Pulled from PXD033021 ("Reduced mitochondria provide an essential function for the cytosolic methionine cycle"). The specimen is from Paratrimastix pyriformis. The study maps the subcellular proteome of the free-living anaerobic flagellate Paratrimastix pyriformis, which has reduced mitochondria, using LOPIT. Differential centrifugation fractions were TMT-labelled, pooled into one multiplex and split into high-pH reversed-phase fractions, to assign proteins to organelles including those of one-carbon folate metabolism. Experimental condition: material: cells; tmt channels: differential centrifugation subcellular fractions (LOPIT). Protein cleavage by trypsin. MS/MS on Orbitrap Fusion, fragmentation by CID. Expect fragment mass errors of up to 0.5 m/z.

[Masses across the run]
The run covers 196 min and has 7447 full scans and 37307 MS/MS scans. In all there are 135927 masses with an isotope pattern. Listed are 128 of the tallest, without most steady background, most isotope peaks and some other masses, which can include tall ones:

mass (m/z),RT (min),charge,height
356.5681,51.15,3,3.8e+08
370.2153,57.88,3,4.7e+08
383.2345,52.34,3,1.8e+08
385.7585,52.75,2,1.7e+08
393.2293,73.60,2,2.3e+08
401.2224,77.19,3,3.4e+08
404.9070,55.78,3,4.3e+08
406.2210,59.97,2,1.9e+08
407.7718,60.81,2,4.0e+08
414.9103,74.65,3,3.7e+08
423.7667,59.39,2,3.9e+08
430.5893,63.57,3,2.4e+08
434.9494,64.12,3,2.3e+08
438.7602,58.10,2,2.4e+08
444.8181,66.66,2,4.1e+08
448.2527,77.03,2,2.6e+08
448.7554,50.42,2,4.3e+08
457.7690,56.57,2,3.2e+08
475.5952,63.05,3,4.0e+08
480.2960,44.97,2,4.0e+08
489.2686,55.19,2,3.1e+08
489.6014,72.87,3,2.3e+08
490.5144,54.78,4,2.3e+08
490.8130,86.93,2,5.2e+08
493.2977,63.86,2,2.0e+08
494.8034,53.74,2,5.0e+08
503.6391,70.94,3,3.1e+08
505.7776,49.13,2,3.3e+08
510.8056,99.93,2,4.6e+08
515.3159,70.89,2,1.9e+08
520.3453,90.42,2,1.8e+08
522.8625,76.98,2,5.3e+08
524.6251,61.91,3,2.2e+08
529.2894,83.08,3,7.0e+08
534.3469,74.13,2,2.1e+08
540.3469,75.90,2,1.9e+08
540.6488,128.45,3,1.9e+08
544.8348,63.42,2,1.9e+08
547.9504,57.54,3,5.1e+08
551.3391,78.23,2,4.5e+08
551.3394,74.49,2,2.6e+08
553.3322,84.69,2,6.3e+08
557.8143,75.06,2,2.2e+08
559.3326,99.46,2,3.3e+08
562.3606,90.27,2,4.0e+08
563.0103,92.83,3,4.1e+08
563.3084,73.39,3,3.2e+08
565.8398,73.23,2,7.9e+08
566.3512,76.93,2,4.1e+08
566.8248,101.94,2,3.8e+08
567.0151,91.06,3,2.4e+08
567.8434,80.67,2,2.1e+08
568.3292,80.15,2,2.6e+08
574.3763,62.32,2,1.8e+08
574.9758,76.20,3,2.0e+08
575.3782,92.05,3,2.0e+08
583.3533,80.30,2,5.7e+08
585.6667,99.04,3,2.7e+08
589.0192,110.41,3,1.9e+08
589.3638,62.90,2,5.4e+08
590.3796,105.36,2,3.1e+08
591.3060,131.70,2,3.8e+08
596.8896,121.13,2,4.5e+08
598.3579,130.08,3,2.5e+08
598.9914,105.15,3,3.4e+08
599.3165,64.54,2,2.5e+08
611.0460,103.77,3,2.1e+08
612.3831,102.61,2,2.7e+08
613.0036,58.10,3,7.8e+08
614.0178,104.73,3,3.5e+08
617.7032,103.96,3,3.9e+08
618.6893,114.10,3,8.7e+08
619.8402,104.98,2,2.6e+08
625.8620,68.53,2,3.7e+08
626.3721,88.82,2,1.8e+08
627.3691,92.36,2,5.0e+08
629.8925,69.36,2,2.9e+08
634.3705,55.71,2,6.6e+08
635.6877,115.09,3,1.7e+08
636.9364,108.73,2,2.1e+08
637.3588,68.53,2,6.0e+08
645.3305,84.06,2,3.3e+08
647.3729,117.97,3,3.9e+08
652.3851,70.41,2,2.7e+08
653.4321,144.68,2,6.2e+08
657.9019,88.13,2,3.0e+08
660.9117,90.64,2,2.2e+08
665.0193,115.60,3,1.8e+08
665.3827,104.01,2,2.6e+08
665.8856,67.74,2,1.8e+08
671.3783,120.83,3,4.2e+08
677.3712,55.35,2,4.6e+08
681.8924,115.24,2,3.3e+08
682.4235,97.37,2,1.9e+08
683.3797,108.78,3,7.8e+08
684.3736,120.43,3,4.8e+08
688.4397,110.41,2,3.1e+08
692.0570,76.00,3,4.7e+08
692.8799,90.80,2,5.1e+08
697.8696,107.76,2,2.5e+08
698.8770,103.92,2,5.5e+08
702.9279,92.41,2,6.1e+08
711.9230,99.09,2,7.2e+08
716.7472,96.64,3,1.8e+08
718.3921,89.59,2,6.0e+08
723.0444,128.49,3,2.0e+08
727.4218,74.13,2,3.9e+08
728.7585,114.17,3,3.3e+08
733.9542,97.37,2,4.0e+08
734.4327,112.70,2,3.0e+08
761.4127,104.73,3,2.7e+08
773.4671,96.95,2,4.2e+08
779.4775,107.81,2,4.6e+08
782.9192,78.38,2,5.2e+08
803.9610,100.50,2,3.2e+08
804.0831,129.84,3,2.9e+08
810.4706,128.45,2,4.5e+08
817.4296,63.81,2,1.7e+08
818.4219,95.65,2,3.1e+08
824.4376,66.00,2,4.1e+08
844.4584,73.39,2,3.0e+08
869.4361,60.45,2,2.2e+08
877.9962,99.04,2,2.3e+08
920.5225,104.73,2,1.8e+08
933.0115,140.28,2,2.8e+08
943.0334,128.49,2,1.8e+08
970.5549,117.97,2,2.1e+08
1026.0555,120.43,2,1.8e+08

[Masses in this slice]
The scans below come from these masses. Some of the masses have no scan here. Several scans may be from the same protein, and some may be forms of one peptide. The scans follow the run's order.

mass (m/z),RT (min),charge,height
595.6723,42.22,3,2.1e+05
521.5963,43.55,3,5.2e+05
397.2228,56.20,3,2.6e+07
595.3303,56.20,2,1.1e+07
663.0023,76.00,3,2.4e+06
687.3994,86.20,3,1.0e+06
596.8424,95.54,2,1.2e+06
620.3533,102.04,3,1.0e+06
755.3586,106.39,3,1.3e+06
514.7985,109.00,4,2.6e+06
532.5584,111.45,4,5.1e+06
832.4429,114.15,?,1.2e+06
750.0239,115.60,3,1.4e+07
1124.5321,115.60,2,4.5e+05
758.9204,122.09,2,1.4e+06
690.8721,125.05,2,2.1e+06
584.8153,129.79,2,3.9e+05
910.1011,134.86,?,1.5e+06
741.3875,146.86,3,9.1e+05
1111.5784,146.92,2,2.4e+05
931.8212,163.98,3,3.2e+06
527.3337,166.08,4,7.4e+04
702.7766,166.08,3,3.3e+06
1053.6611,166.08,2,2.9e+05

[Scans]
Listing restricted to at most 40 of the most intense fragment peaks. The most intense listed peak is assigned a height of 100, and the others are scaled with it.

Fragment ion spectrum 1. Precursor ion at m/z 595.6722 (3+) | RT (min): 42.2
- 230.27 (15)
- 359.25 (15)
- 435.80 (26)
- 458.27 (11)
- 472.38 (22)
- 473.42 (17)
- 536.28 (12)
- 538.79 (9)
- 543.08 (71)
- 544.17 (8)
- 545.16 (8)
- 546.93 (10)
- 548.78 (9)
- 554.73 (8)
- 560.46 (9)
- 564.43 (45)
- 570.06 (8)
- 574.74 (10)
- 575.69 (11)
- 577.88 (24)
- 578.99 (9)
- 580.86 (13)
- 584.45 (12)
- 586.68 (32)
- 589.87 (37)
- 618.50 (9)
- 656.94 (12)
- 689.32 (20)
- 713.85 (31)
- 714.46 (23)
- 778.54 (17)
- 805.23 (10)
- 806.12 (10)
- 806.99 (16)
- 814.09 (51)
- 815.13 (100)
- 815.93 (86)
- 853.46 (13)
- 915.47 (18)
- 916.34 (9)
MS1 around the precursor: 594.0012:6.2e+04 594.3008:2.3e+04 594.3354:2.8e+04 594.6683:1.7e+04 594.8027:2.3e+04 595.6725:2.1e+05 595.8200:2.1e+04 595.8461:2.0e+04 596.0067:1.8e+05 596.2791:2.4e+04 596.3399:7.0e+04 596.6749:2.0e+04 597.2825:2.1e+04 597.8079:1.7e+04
Explained peaks: 618.50 y3 | 689.32 y4 | 915.47 y6 | 458.27 y6^2 | 536.28 y7^2 | 713.85 y10^2 | 359.25 b1 | 472.38 b2 | 714.46 b4 | 435.80 b5^2 | 548.78 b7^2 | 584.45 b8^2 or y8-H2O^2 | 589.87 precursor-H2O^3 | 916.34 y6 iso1
Proposed sequence: (+229.16)-EIQNRPEANQK(+229.16), probability 0.80
Source protein: Kinesin-related protein 13 (PAPYR_7814, A0ABQ8UJ99), if the peptide is right

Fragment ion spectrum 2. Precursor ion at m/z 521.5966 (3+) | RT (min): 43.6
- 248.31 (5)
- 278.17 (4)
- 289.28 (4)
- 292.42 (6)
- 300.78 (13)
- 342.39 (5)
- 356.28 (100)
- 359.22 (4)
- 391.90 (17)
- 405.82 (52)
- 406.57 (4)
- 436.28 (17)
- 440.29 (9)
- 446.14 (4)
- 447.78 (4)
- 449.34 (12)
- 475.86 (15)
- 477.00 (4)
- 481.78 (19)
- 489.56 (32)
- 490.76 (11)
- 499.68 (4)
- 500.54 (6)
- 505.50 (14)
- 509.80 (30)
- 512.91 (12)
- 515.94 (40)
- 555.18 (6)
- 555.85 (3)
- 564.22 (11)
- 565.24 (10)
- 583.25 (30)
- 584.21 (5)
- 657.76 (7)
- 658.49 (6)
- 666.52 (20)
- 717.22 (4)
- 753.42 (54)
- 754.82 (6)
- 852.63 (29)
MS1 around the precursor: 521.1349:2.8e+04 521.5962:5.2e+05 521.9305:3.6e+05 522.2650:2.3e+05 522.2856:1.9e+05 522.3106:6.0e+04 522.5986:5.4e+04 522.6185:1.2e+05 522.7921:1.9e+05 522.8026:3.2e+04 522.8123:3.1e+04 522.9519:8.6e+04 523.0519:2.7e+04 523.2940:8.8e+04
Explained peaks: 289.28 y3 | 436.28 y4 | 753.42 y7 | 852.63 y8 | 359.22 b1 | 446.14 b2 | 583.25 b3 | 292.42 b3^2 | 356.28 b4^2 | 405.82 b5^2 | 449.34 b6^2 | 564.22 b8^2 | 481.78 y9-H2O^2 | 440.29 b6-H2O^2 | 666.52 b10^2 or y6 | 515.94 precursor-H2O^3 | 584.21 b3 iso1
Proposed sequence: (+229.16)-ESHQVSTEFGGR, probability 0.99
Source protein: Sec20 C-terminal domain-containing protein (PAPYR_2138, A0ABQ8UQW5)

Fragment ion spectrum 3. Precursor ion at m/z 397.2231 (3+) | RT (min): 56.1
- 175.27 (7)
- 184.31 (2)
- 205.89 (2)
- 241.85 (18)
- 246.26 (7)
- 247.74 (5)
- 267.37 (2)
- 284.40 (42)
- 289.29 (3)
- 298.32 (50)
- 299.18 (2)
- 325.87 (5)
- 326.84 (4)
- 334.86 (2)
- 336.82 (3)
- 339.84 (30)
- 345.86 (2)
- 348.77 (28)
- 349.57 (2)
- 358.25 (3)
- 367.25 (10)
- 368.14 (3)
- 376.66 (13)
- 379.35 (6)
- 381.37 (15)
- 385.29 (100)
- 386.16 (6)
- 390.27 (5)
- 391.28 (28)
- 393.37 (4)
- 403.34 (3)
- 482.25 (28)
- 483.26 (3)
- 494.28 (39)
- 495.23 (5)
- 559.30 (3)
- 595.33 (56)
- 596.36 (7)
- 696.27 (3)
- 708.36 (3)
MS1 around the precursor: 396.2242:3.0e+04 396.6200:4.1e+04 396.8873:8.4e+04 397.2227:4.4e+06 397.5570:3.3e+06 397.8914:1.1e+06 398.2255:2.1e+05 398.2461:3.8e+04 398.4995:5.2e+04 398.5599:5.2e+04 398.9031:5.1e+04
Explained peaks: 175.27 y1 | 246.26 y2 | 393.37 y3 | 494.28 y4 | 247.74 y4^2 | 708.36 y6 | 367.25 b1 | 482.25 b2 | 241.85 b2^2 | 348.77 b4^2 | 339.84 b4-H2O^2 | 298.32 y5^2 or b3^2 | 595.33 y5 or b3 | 391.28 precursor-H2O^3 | 368.14 b1 iso1 | 483.26 b2 iso1 | 495.23 y4 iso1
Proposed sequence: (+229.16)-HDLTTFAR, probability 0.99
Source protein: Uncharacterized protein (PAPYR_6440, A0ABQ8UF94)

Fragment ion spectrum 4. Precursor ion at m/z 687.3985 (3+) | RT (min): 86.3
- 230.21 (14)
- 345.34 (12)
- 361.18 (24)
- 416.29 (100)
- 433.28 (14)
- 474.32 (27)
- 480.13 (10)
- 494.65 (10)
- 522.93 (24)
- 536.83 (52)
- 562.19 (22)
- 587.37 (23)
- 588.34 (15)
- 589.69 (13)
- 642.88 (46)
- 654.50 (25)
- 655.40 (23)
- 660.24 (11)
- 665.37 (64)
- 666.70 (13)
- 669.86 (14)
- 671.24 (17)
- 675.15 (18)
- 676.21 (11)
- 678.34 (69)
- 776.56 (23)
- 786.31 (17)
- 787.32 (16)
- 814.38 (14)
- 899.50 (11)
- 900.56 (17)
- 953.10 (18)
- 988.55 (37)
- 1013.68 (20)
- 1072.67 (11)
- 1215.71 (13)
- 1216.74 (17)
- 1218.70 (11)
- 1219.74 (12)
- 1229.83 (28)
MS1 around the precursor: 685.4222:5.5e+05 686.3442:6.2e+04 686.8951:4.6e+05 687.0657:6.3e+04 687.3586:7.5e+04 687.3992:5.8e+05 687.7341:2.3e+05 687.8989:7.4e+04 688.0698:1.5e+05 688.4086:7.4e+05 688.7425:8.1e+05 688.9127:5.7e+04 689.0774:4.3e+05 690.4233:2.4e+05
Explained peaks: 433.28 y2 | 562.19 y3 | 776.56 y5 | 988.55 y7 | 494.65 y7^2 | 1229.83 y10 | 416.29 b3^2 | 480.13 b5^2 | 1072.67 b6 | 536.83 b6^2 | 642.88 b8^2 | 814.38 b11^2 or b3-NH3
Proposed sequence: (+229.16)-EK(+229.16)N(+0.98)AGIPDTLEGK(+229.16), probability 0.98
Source protein: Uncharacterized protein (PAPYR_6440, A0ABQ8UF94)

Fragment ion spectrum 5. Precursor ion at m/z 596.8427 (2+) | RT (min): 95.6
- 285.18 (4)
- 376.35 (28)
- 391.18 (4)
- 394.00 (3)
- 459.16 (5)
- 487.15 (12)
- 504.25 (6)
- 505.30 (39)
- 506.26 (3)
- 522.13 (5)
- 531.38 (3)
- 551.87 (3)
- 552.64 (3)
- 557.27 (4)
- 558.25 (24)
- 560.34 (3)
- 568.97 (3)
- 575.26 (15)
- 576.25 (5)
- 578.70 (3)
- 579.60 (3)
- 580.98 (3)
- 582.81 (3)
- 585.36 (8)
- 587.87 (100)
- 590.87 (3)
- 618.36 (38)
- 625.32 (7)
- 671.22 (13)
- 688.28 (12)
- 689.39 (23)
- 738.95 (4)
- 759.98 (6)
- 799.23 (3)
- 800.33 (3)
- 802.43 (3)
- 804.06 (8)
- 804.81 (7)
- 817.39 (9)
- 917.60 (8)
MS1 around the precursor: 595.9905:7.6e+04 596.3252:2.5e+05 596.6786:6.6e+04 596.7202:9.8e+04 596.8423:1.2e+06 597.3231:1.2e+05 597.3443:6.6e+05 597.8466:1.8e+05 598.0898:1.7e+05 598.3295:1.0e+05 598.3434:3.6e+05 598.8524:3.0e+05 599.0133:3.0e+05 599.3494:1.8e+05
Explained peaks: 376.35 y1 | 505.30 y2 | 618.36 y3 | 689.39 y4 | 802.43 y5 | 917.60 y6 | 391.18 b3 | 504.25 b4 | 575.26 b5 | 688.28 b6 | 817.39 b7 | 487.15 b4-NH3 | 557.27 b5-H2O | 558.25 b5-NH3 | 800.33 b7-NH3 | 587.87 precursor-H2O^2 | 506.26 y2 iso1 | 576.25 b5 iso1
Proposed sequence: QFDLALEK(+229.16), probability 0.99
Source protein: Uncharacterized protein (PAPYR_6440, A0ABQ8UF94)

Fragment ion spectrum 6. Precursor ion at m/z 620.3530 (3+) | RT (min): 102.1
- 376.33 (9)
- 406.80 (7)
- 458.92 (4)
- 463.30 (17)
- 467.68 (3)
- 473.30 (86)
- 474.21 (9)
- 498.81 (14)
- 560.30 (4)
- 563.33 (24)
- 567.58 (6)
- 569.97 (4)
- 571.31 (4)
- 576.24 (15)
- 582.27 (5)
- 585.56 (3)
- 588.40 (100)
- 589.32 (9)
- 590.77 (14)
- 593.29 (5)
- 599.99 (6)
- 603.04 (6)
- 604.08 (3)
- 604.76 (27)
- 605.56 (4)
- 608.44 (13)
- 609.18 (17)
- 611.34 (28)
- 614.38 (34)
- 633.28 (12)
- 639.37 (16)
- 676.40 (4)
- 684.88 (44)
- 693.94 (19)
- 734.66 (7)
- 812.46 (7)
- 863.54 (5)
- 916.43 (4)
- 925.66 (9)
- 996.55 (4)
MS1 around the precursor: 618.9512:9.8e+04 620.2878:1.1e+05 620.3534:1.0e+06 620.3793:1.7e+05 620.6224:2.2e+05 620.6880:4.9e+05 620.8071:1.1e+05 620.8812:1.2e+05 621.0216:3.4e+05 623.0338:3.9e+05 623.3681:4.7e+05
Explained peaks: -
Proposed sequence: no peptide assigned

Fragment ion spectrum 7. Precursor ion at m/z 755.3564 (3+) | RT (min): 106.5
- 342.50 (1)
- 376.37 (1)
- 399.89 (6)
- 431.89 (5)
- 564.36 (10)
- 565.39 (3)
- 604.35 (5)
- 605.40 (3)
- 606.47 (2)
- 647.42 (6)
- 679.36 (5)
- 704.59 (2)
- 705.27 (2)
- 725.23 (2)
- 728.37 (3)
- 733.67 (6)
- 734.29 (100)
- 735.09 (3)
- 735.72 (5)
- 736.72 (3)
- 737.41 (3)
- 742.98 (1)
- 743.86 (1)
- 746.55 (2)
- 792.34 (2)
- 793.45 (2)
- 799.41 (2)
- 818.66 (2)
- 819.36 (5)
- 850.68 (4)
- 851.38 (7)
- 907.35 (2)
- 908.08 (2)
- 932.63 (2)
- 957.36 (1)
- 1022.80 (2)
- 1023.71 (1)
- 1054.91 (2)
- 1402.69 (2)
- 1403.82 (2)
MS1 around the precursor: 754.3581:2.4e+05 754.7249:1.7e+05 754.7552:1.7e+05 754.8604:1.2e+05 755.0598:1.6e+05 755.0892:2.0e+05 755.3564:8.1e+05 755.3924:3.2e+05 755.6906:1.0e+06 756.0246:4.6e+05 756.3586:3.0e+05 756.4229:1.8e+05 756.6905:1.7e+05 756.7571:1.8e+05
Explained peaks: 564.36 y4 | 792.34 y6 | 1402.69 y11 | 431.89 b5^2 | 604.35 a3 | 565.39 y4 iso1 | 1403.82 y11 iso1
Proposed sequence: (+229.16)-VM(+15.99)RDDYGC(+57.02)DDIDYLLR, probability 0.90
Source protein: Uncharacterized protein (PAPYR_6440, A0ABQ8UF94)

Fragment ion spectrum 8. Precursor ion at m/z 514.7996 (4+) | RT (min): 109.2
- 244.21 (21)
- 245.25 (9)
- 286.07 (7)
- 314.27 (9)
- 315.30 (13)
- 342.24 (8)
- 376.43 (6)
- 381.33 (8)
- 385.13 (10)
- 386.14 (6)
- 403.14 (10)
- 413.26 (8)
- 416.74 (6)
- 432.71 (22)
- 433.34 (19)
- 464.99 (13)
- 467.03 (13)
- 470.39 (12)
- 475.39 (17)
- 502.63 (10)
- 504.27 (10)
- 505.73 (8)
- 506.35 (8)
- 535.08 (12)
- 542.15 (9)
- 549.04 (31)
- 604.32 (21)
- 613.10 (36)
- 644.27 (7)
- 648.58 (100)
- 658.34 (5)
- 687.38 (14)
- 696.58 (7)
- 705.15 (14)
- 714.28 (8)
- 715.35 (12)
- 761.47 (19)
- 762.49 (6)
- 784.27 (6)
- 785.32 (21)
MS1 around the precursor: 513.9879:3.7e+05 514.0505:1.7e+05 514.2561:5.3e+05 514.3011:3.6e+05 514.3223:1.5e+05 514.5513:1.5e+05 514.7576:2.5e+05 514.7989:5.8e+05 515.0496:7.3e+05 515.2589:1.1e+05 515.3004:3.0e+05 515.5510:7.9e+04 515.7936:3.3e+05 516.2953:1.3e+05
Explained peaks: 376.43 y1 | 433.34 y2 | 342.24 y4^2 | 475.39 y6^2 | 549.04 y7^2 | 613.10 y8^2 | 648.58 y9^2 | 432.71 y9^3 | 705.15 y10^2 | 470.39 y10^3 | 687.38 b10^2 | 542.15 b12^3 | 761.47 b5 or y11^2
Proposed sequence: (+229.16)-FTGLLAQFHELHGK(+229.16), probability 0.99
Source protein: Uncharacterized protein (PAPYR_6440, A0ABQ8UF94)

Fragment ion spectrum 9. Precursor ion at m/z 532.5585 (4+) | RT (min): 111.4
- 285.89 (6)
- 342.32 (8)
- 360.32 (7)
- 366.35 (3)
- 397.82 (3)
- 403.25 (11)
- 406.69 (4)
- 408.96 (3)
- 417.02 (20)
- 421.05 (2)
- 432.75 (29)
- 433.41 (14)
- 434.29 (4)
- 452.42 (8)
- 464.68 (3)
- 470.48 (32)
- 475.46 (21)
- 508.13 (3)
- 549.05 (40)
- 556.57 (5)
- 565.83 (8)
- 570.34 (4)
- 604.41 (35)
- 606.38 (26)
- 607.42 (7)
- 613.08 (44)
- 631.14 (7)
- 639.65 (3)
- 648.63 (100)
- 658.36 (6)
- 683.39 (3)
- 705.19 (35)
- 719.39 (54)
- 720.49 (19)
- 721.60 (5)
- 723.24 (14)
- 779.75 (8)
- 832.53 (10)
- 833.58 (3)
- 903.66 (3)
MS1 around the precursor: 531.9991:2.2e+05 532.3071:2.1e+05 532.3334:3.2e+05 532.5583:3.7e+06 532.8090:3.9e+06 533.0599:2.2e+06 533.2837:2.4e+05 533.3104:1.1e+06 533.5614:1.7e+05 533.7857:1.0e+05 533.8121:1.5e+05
Relative to scan 8, the neutral mass is about 71.04 Da heavier. Shared peaks include scan 8's y4^2, y6^2, y7^2, y8^2, y9^2, y9^3, y10^2 and y10^3. Shifted by that mass, divided by the ion's charge: scan 8's b10^2 to 723.24 (b11^2 here), b12^3 to 565.83 (b13^3 here).
Explained peaks: 433.41 y2 | 570.34 y3 | 683.39 y4 | 342.32 y4^2 | 475.46 y6^2 | 549.05 y7^2 | 613.08 y8^2 | 648.63 y9^2 | 432.75 y9^3 | 705.19 y10^2 | 470.48 y10^3 | 606.38 b4 | 719.39 b5 | 832.53 b6 | 417.02 b6^2 | 903.66 b7 | 452.42 b7^2 | 658.36 b10^2 | 723.24 b11^2 | 779.75 b12^2 | 565.83 b13^3 | 403.25 y8-H2O^3 or y8-NH3^3 | 434.29 y2 iso1 | 607.42 b4 iso1 | 720.49 b5 iso1 | 833.58 b6 iso1
Proposed sequence: (+229.16)-AFTGLLAQFHELHGK(+229.16), probability 0.99
Source protein: Uncharacterized protein (PAPYR_6440, A0ABQ8UF94)

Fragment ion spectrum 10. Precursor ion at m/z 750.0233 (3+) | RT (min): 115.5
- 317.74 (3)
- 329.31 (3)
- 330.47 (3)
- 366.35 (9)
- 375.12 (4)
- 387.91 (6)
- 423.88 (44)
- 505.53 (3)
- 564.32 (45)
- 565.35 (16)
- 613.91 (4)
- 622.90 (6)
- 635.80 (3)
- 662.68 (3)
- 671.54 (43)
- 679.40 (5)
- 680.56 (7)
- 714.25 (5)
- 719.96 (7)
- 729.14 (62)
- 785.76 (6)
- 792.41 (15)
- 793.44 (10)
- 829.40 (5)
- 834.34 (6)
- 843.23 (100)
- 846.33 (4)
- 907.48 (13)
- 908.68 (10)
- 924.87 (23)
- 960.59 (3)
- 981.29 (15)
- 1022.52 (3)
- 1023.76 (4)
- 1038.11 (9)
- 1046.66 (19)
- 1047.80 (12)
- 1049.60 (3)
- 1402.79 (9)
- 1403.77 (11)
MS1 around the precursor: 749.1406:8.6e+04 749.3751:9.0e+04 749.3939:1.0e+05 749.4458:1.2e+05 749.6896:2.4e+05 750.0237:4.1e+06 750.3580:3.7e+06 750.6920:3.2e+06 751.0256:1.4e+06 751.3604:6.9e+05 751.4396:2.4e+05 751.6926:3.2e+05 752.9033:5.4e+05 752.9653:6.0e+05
Compared with scan 7, this peptide measures about 16.00 Da lighter. The peaks in common include that scan's y4, y6 and y11. Moved by the same mass, divided by the ion's charge: that scan's b5^2 to 423.88.
Explained peaks: 564.32 y4 | 679.40 y5 | 792.41 y6 | 907.48 y7 | 1022.52 y8 | 1402.79 y11 | 960.59 y15^2 | 329.31 b1 | 366.35 b4^2 | 846.33 b5 | 423.88 b5^2 | 505.53 b6^2 | 613.91 b8^2 | 671.54 b9^2 | 729.14 b10^2 | 843.23 b12^2 | 924.87 b13^2 | 981.29 b14^2 | 829.40 b5-NH3 | 1049.60 b7-NH3 | 719.96 b10-H2O^2 | 565.35 y4 iso1 | 793.44 y6 iso1
Proposed sequence: (+229.16)-VMRDDYGC(+57.02)DDIDYLLR, probability 0.99
Source protein: Uncharacterized protein (PAPYR_6440, A0ABQ8UF94)

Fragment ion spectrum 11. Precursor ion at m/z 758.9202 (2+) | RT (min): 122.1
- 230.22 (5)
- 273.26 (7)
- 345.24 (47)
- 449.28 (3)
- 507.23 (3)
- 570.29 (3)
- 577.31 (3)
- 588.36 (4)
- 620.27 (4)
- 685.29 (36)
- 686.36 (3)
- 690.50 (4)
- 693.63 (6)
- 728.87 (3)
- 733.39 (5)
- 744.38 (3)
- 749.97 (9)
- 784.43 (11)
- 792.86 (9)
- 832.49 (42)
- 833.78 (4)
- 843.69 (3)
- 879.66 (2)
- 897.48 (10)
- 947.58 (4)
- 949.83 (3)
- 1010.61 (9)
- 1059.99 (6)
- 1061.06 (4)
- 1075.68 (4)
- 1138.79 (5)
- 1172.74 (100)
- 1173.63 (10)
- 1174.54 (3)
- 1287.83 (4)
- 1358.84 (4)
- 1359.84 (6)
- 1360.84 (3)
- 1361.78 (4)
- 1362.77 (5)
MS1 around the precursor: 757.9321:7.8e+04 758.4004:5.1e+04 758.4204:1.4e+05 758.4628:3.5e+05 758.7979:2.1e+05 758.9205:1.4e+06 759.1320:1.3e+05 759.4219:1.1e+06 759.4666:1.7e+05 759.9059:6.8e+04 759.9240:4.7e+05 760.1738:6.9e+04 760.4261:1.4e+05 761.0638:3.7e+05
Explained peaks: 507.23 y4 | 620.27 y5 | 733.39 y6 | 832.49 y7 | 947.58 y8 | 1075.68 y10 | 1172.74 y11 | 345.24 b1 | 570.29 b4 | 685.29 b5 | 784.43 b6 | 897.48 b7 | 1010.61 b8 | 1138.79 b9 | 749.97 precursor-H2O^2 | 686.36 b5 iso1 | 1173.63 y11 iso1
Proposed sequence: (+229.16)-DPGADVLLQFGR, probability 0.99
Source protein: Tubby protein (PAPYR_6549, A0ABQ8UF63)

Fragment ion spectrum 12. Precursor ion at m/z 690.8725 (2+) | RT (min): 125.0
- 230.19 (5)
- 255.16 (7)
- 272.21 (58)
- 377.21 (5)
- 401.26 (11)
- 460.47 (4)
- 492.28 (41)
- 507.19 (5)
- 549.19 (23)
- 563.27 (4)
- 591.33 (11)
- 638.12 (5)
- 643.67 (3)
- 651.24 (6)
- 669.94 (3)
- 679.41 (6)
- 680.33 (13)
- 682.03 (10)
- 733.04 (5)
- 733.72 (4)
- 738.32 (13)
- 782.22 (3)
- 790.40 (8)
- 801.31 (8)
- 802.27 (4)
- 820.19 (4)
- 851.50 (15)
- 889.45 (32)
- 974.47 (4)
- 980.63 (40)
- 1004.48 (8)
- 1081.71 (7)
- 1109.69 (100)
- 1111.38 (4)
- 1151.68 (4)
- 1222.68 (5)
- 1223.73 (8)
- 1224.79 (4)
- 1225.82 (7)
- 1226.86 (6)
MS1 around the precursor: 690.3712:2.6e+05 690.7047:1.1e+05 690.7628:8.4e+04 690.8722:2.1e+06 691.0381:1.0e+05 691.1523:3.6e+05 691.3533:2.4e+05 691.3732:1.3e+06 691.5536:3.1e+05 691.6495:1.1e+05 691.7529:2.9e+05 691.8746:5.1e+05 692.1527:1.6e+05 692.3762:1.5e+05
Explained peaks: 272.21 y2 | 401.26 y3 | 790.40 y6 | 889.45 y7 | 1004.48 y8 | 377.21 b1 | 492.28 b2 | 591.33 b3 | 738.32 b4 | 851.50 b5 | 980.63 b6 | 1109.69 b7 | 255.16 y2-NH3 | 563.27 a3 | 682.03 precursor-H2O^2
Proposed sequence: (+229.16)-FDVFLEEPR, probability 0.99
Source protein: Tubby protein (PAPYR_6549, A0ABQ8UF63)

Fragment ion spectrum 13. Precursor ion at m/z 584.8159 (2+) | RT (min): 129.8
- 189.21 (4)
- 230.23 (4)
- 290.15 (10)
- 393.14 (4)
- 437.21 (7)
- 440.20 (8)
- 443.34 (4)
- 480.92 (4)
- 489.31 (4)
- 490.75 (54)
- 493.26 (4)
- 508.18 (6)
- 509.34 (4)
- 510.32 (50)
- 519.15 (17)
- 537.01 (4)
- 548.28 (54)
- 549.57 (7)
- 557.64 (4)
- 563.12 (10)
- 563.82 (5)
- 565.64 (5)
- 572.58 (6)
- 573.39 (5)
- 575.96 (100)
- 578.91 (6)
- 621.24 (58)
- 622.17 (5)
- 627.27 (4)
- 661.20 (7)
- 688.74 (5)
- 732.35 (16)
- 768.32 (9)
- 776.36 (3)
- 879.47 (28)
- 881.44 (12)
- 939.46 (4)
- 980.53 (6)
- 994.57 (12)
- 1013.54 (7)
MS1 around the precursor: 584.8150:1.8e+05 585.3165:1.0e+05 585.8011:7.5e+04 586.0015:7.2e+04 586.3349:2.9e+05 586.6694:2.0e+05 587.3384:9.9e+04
Explained peaks: 189.21 y2 | 290.15 y3 | 437.21 y4 | 508.18 y5 | 489.31 b3 | 661.20 b5 | 732.35 b6 | 879.47 b7 | 980.53 b8 | 575.96 precursor-H2O^2
Proposed sequence: (+229.16)-GAMTAAFTGL, probability 0.99
Source protein: Uncharacterized protein (PAPYR_6440, A0ABQ8UF94)

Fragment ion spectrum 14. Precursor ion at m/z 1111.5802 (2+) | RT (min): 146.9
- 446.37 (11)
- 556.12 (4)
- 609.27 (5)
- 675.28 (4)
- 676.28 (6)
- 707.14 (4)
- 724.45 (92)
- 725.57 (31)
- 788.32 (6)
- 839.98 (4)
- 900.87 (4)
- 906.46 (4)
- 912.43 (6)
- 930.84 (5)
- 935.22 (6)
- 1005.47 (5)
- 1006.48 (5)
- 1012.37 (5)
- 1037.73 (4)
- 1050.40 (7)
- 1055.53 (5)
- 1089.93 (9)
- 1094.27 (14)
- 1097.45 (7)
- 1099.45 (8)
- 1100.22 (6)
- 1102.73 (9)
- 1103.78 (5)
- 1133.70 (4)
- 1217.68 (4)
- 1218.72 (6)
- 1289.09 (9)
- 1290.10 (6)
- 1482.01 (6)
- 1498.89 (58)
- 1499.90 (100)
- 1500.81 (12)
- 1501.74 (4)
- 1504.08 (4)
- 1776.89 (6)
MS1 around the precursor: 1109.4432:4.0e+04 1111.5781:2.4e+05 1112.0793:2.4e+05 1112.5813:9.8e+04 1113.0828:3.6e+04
Explained peaks: 675.28 y6 | 788.32 y7 | 1217.68 y11 | 1498.89 y14 | 1776.89 y16 | 446.37 b2 | 609.27 b3 | 724.45 b4 | 1005.47 b7 | 1099.45 y10-NH3 | 1482.01 y14-NH3 | 906.46 a6 | 1102.73 precursor-H2O^2 | 725.57 b4 iso1
Proposed sequence: (+229.16)-SEYDPLATAQEITSALQR, probability 0.90
Source protein: Sec20 C-terminal domain-containing protein (PAPYR_2138, A0ABQ8UQW5)

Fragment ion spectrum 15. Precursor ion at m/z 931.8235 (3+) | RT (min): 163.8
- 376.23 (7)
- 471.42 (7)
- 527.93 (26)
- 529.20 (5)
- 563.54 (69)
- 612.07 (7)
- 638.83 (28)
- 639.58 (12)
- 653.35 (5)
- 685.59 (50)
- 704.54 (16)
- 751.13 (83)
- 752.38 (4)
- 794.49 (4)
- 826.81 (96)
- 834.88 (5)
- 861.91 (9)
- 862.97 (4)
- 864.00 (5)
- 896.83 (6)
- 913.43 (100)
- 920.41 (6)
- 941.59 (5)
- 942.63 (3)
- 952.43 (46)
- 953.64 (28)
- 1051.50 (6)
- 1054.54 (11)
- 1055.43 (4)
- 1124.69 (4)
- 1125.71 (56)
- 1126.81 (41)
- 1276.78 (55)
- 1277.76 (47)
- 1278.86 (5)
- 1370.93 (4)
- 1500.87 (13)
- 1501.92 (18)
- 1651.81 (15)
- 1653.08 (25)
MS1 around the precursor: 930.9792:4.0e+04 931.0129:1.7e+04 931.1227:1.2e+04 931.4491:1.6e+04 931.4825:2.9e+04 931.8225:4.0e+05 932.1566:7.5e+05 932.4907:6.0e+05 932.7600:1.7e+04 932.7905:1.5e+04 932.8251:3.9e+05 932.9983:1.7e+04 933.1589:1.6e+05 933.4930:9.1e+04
Explained peaks: 834.88 y16^2 | 913.43 y18^2 | 704.54 b14^2 | 1651.81 y16-NH3
Proposed sequence: (+229.16)-GGGAVMPPAVGPTSQQQGGWTAVPVGR via the M+2 peak, probability 0.40; alternatively (+229.16)-ADLRASRPDC(+57.02)ITRAEGESMAK(+229.16) via the M+1 peak, probability 0.15
Source protein: NAD-dependent protein deacetylase Sirt2 (PAPYR_1070, A0ABQ8UTH4), if the peptide is right

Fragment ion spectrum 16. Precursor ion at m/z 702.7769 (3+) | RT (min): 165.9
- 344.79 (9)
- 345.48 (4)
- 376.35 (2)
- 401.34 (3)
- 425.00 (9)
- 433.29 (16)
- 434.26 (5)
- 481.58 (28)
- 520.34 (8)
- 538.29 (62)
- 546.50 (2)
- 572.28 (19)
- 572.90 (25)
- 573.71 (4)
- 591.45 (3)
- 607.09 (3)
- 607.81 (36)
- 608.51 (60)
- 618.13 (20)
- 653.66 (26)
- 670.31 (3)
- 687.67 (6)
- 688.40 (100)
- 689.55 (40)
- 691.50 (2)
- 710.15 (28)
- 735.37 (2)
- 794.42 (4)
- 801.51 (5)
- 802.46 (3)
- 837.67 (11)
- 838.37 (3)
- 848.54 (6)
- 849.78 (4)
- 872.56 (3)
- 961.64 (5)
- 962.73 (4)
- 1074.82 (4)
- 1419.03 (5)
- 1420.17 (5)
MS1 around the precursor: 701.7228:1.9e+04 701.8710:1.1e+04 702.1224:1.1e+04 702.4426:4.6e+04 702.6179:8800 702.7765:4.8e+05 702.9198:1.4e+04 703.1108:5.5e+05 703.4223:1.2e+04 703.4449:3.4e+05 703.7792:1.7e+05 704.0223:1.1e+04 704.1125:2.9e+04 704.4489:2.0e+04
Explained peaks: 376.35 y1 | 433.29 y2 | 520.34 y3 | 591.45 y4 | 688.40 y5 | 344.79 y5^2 | 801.51 y6 | 401.34 y6^2 | 872.56 y7 | 735.37 b5 | 848.54 b6 | 425.00 b6^2 | 961.64 b7 | 481.58 b7^2 | 1074.82 b8 | 538.29 b8^2 | 618.13 b9^2 | 653.66 b10^2 | 1419.03 b11 | 710.15 b11^2 | 837.67 b14^2 | 670.31 y5-H2O | 434.26 y2 iso1 | 689.55 y5 iso1 | 802.46 y6 iso1 | 1420.17 b11 iso1
Proposed sequence: (+229.16)-PVIPVILLC(+57.02)ALPASGK(+229.16), probability 0.99
Source protein: Uncharacterized protein (PAPYR_6440, A0ABQ8UF94)

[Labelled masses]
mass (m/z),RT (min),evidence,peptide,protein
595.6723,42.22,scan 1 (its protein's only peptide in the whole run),(+229.16)-EIQNRPEANQK(+229.16) (uncertain),"Kinesin-related protein 13 (A0ABQ8UJ99), if the peptide is right (rests on one peptide)"
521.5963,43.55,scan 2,(+229.16)-ESHQVSTEFGGR,Sec20 C-terminal domain-containing protein (A0ABQ8UQW5)
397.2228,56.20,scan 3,(+229.16)-HDLTTFAR,Uncharacterized protein (A0ABQ8UF94)
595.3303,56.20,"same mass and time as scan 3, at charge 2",(+229.16)-HDLTTFAR,Uncharacterized protein (A0ABQ8UF94)
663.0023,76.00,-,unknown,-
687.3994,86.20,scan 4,(+229.16)-EK(+229.16)N(+0.98)AGIPDTLEGK(+229.16),Uncharacterized protein (A0ABQ8UF94)
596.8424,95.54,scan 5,QFDLALEK(+229.16),Uncharacterized protein (A0ABQ8UF94)
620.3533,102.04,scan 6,unknown,-
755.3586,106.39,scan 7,(+229.16)-VM(+15.99)RDDYGC(+57.02)DDIDYLLR,Uncharacterized protein (A0ABQ8UF94)
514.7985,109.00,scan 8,(+229.16)-FTGLLAQFHELHGK(+229.16),Uncharacterized protein (A0ABQ8UF94)
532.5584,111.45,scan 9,(+229.16)-AFTGLLAQFHELHGK(+229.16),Uncharacterized protein (A0ABQ8UF94)
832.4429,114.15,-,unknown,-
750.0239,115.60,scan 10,(+229.16)-VMRDDYGC(+57.02)DDIDYLLR,Uncharacterized protein (A0ABQ8UF94)
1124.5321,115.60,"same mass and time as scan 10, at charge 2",(+229.16)-VMRDDYGC(+57.02)DDIDYLLR,Uncharacterized protein (A0ABQ8UF94)
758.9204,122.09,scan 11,(+229.16)-DPGADVLLQFGR,Tubby protein (A0ABQ8UF63)
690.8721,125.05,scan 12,(+229.16)-FDVFLEEPR,Tubby protein (A0ABQ8UF63)
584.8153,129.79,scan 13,(+229.16)-GAMTAAFTGL,Uncharacterized protein (A0ABQ8UF94)
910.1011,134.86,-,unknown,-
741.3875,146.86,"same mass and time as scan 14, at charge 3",(+229.16)-SEYDPLATAQEITSALQR,Sec20 C-terminal domain-containing protein (A0ABQ8UQW5)
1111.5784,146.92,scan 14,(+229.16)-SEYDPLATAQEITSALQR,Sec20 C-terminal domain-containing protein (A0ABQ8UQW5)
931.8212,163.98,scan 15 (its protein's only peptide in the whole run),(+229.16)-GGGAVMPPAVGPTSQQQGGWTAVPVGR via the M+2 peak (only a guess),"NAD-dependent protein deacetylase Sirt2 (A0ABQ8UTH4), if the peptide is right (rests on one peptide)"
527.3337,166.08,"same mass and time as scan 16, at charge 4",(+229.16)-PVIPVILLC(+57.02)ALPASGK(+229.16),Uncharacterized protein (A0ABQ8UF94)
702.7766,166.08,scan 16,(+229.16)-PVIPVILLC(+57.02)ALPASGK(+229.16),Uncharacterized protein (A0ABQ8UF94)
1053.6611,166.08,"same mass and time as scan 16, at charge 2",(+229.16)-PVIPVILLC(+57.02)ALPASGK(+229.16),Uncharacterized protein (A0ABQ8UF94)

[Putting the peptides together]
- Scans 2 and 14: 2 peptides of Sec20 C-terminal domain-containing protein (PAPYR_2138, A0ABQ8UQW5). These scans cover residues 132-149 and 177-188 of its 357 residues.
- Scans 3, 4, 5, 7, 8, 9, 10, 13 and 16: 8 peptides of Uncharacterized protein (PAPYR_6440, A0ABQ8UF94). These scans cover residues 5-20, 58-65, 157-169, 245-260, 289-296 and 312-331 of its 332 residues.
- Scans 11 and 12: 2 peptides of Tubby protein (PAPYR_6549, A0ABQ8UF63). These scans cover residues 178-186 and 348-359 of its 391 residues.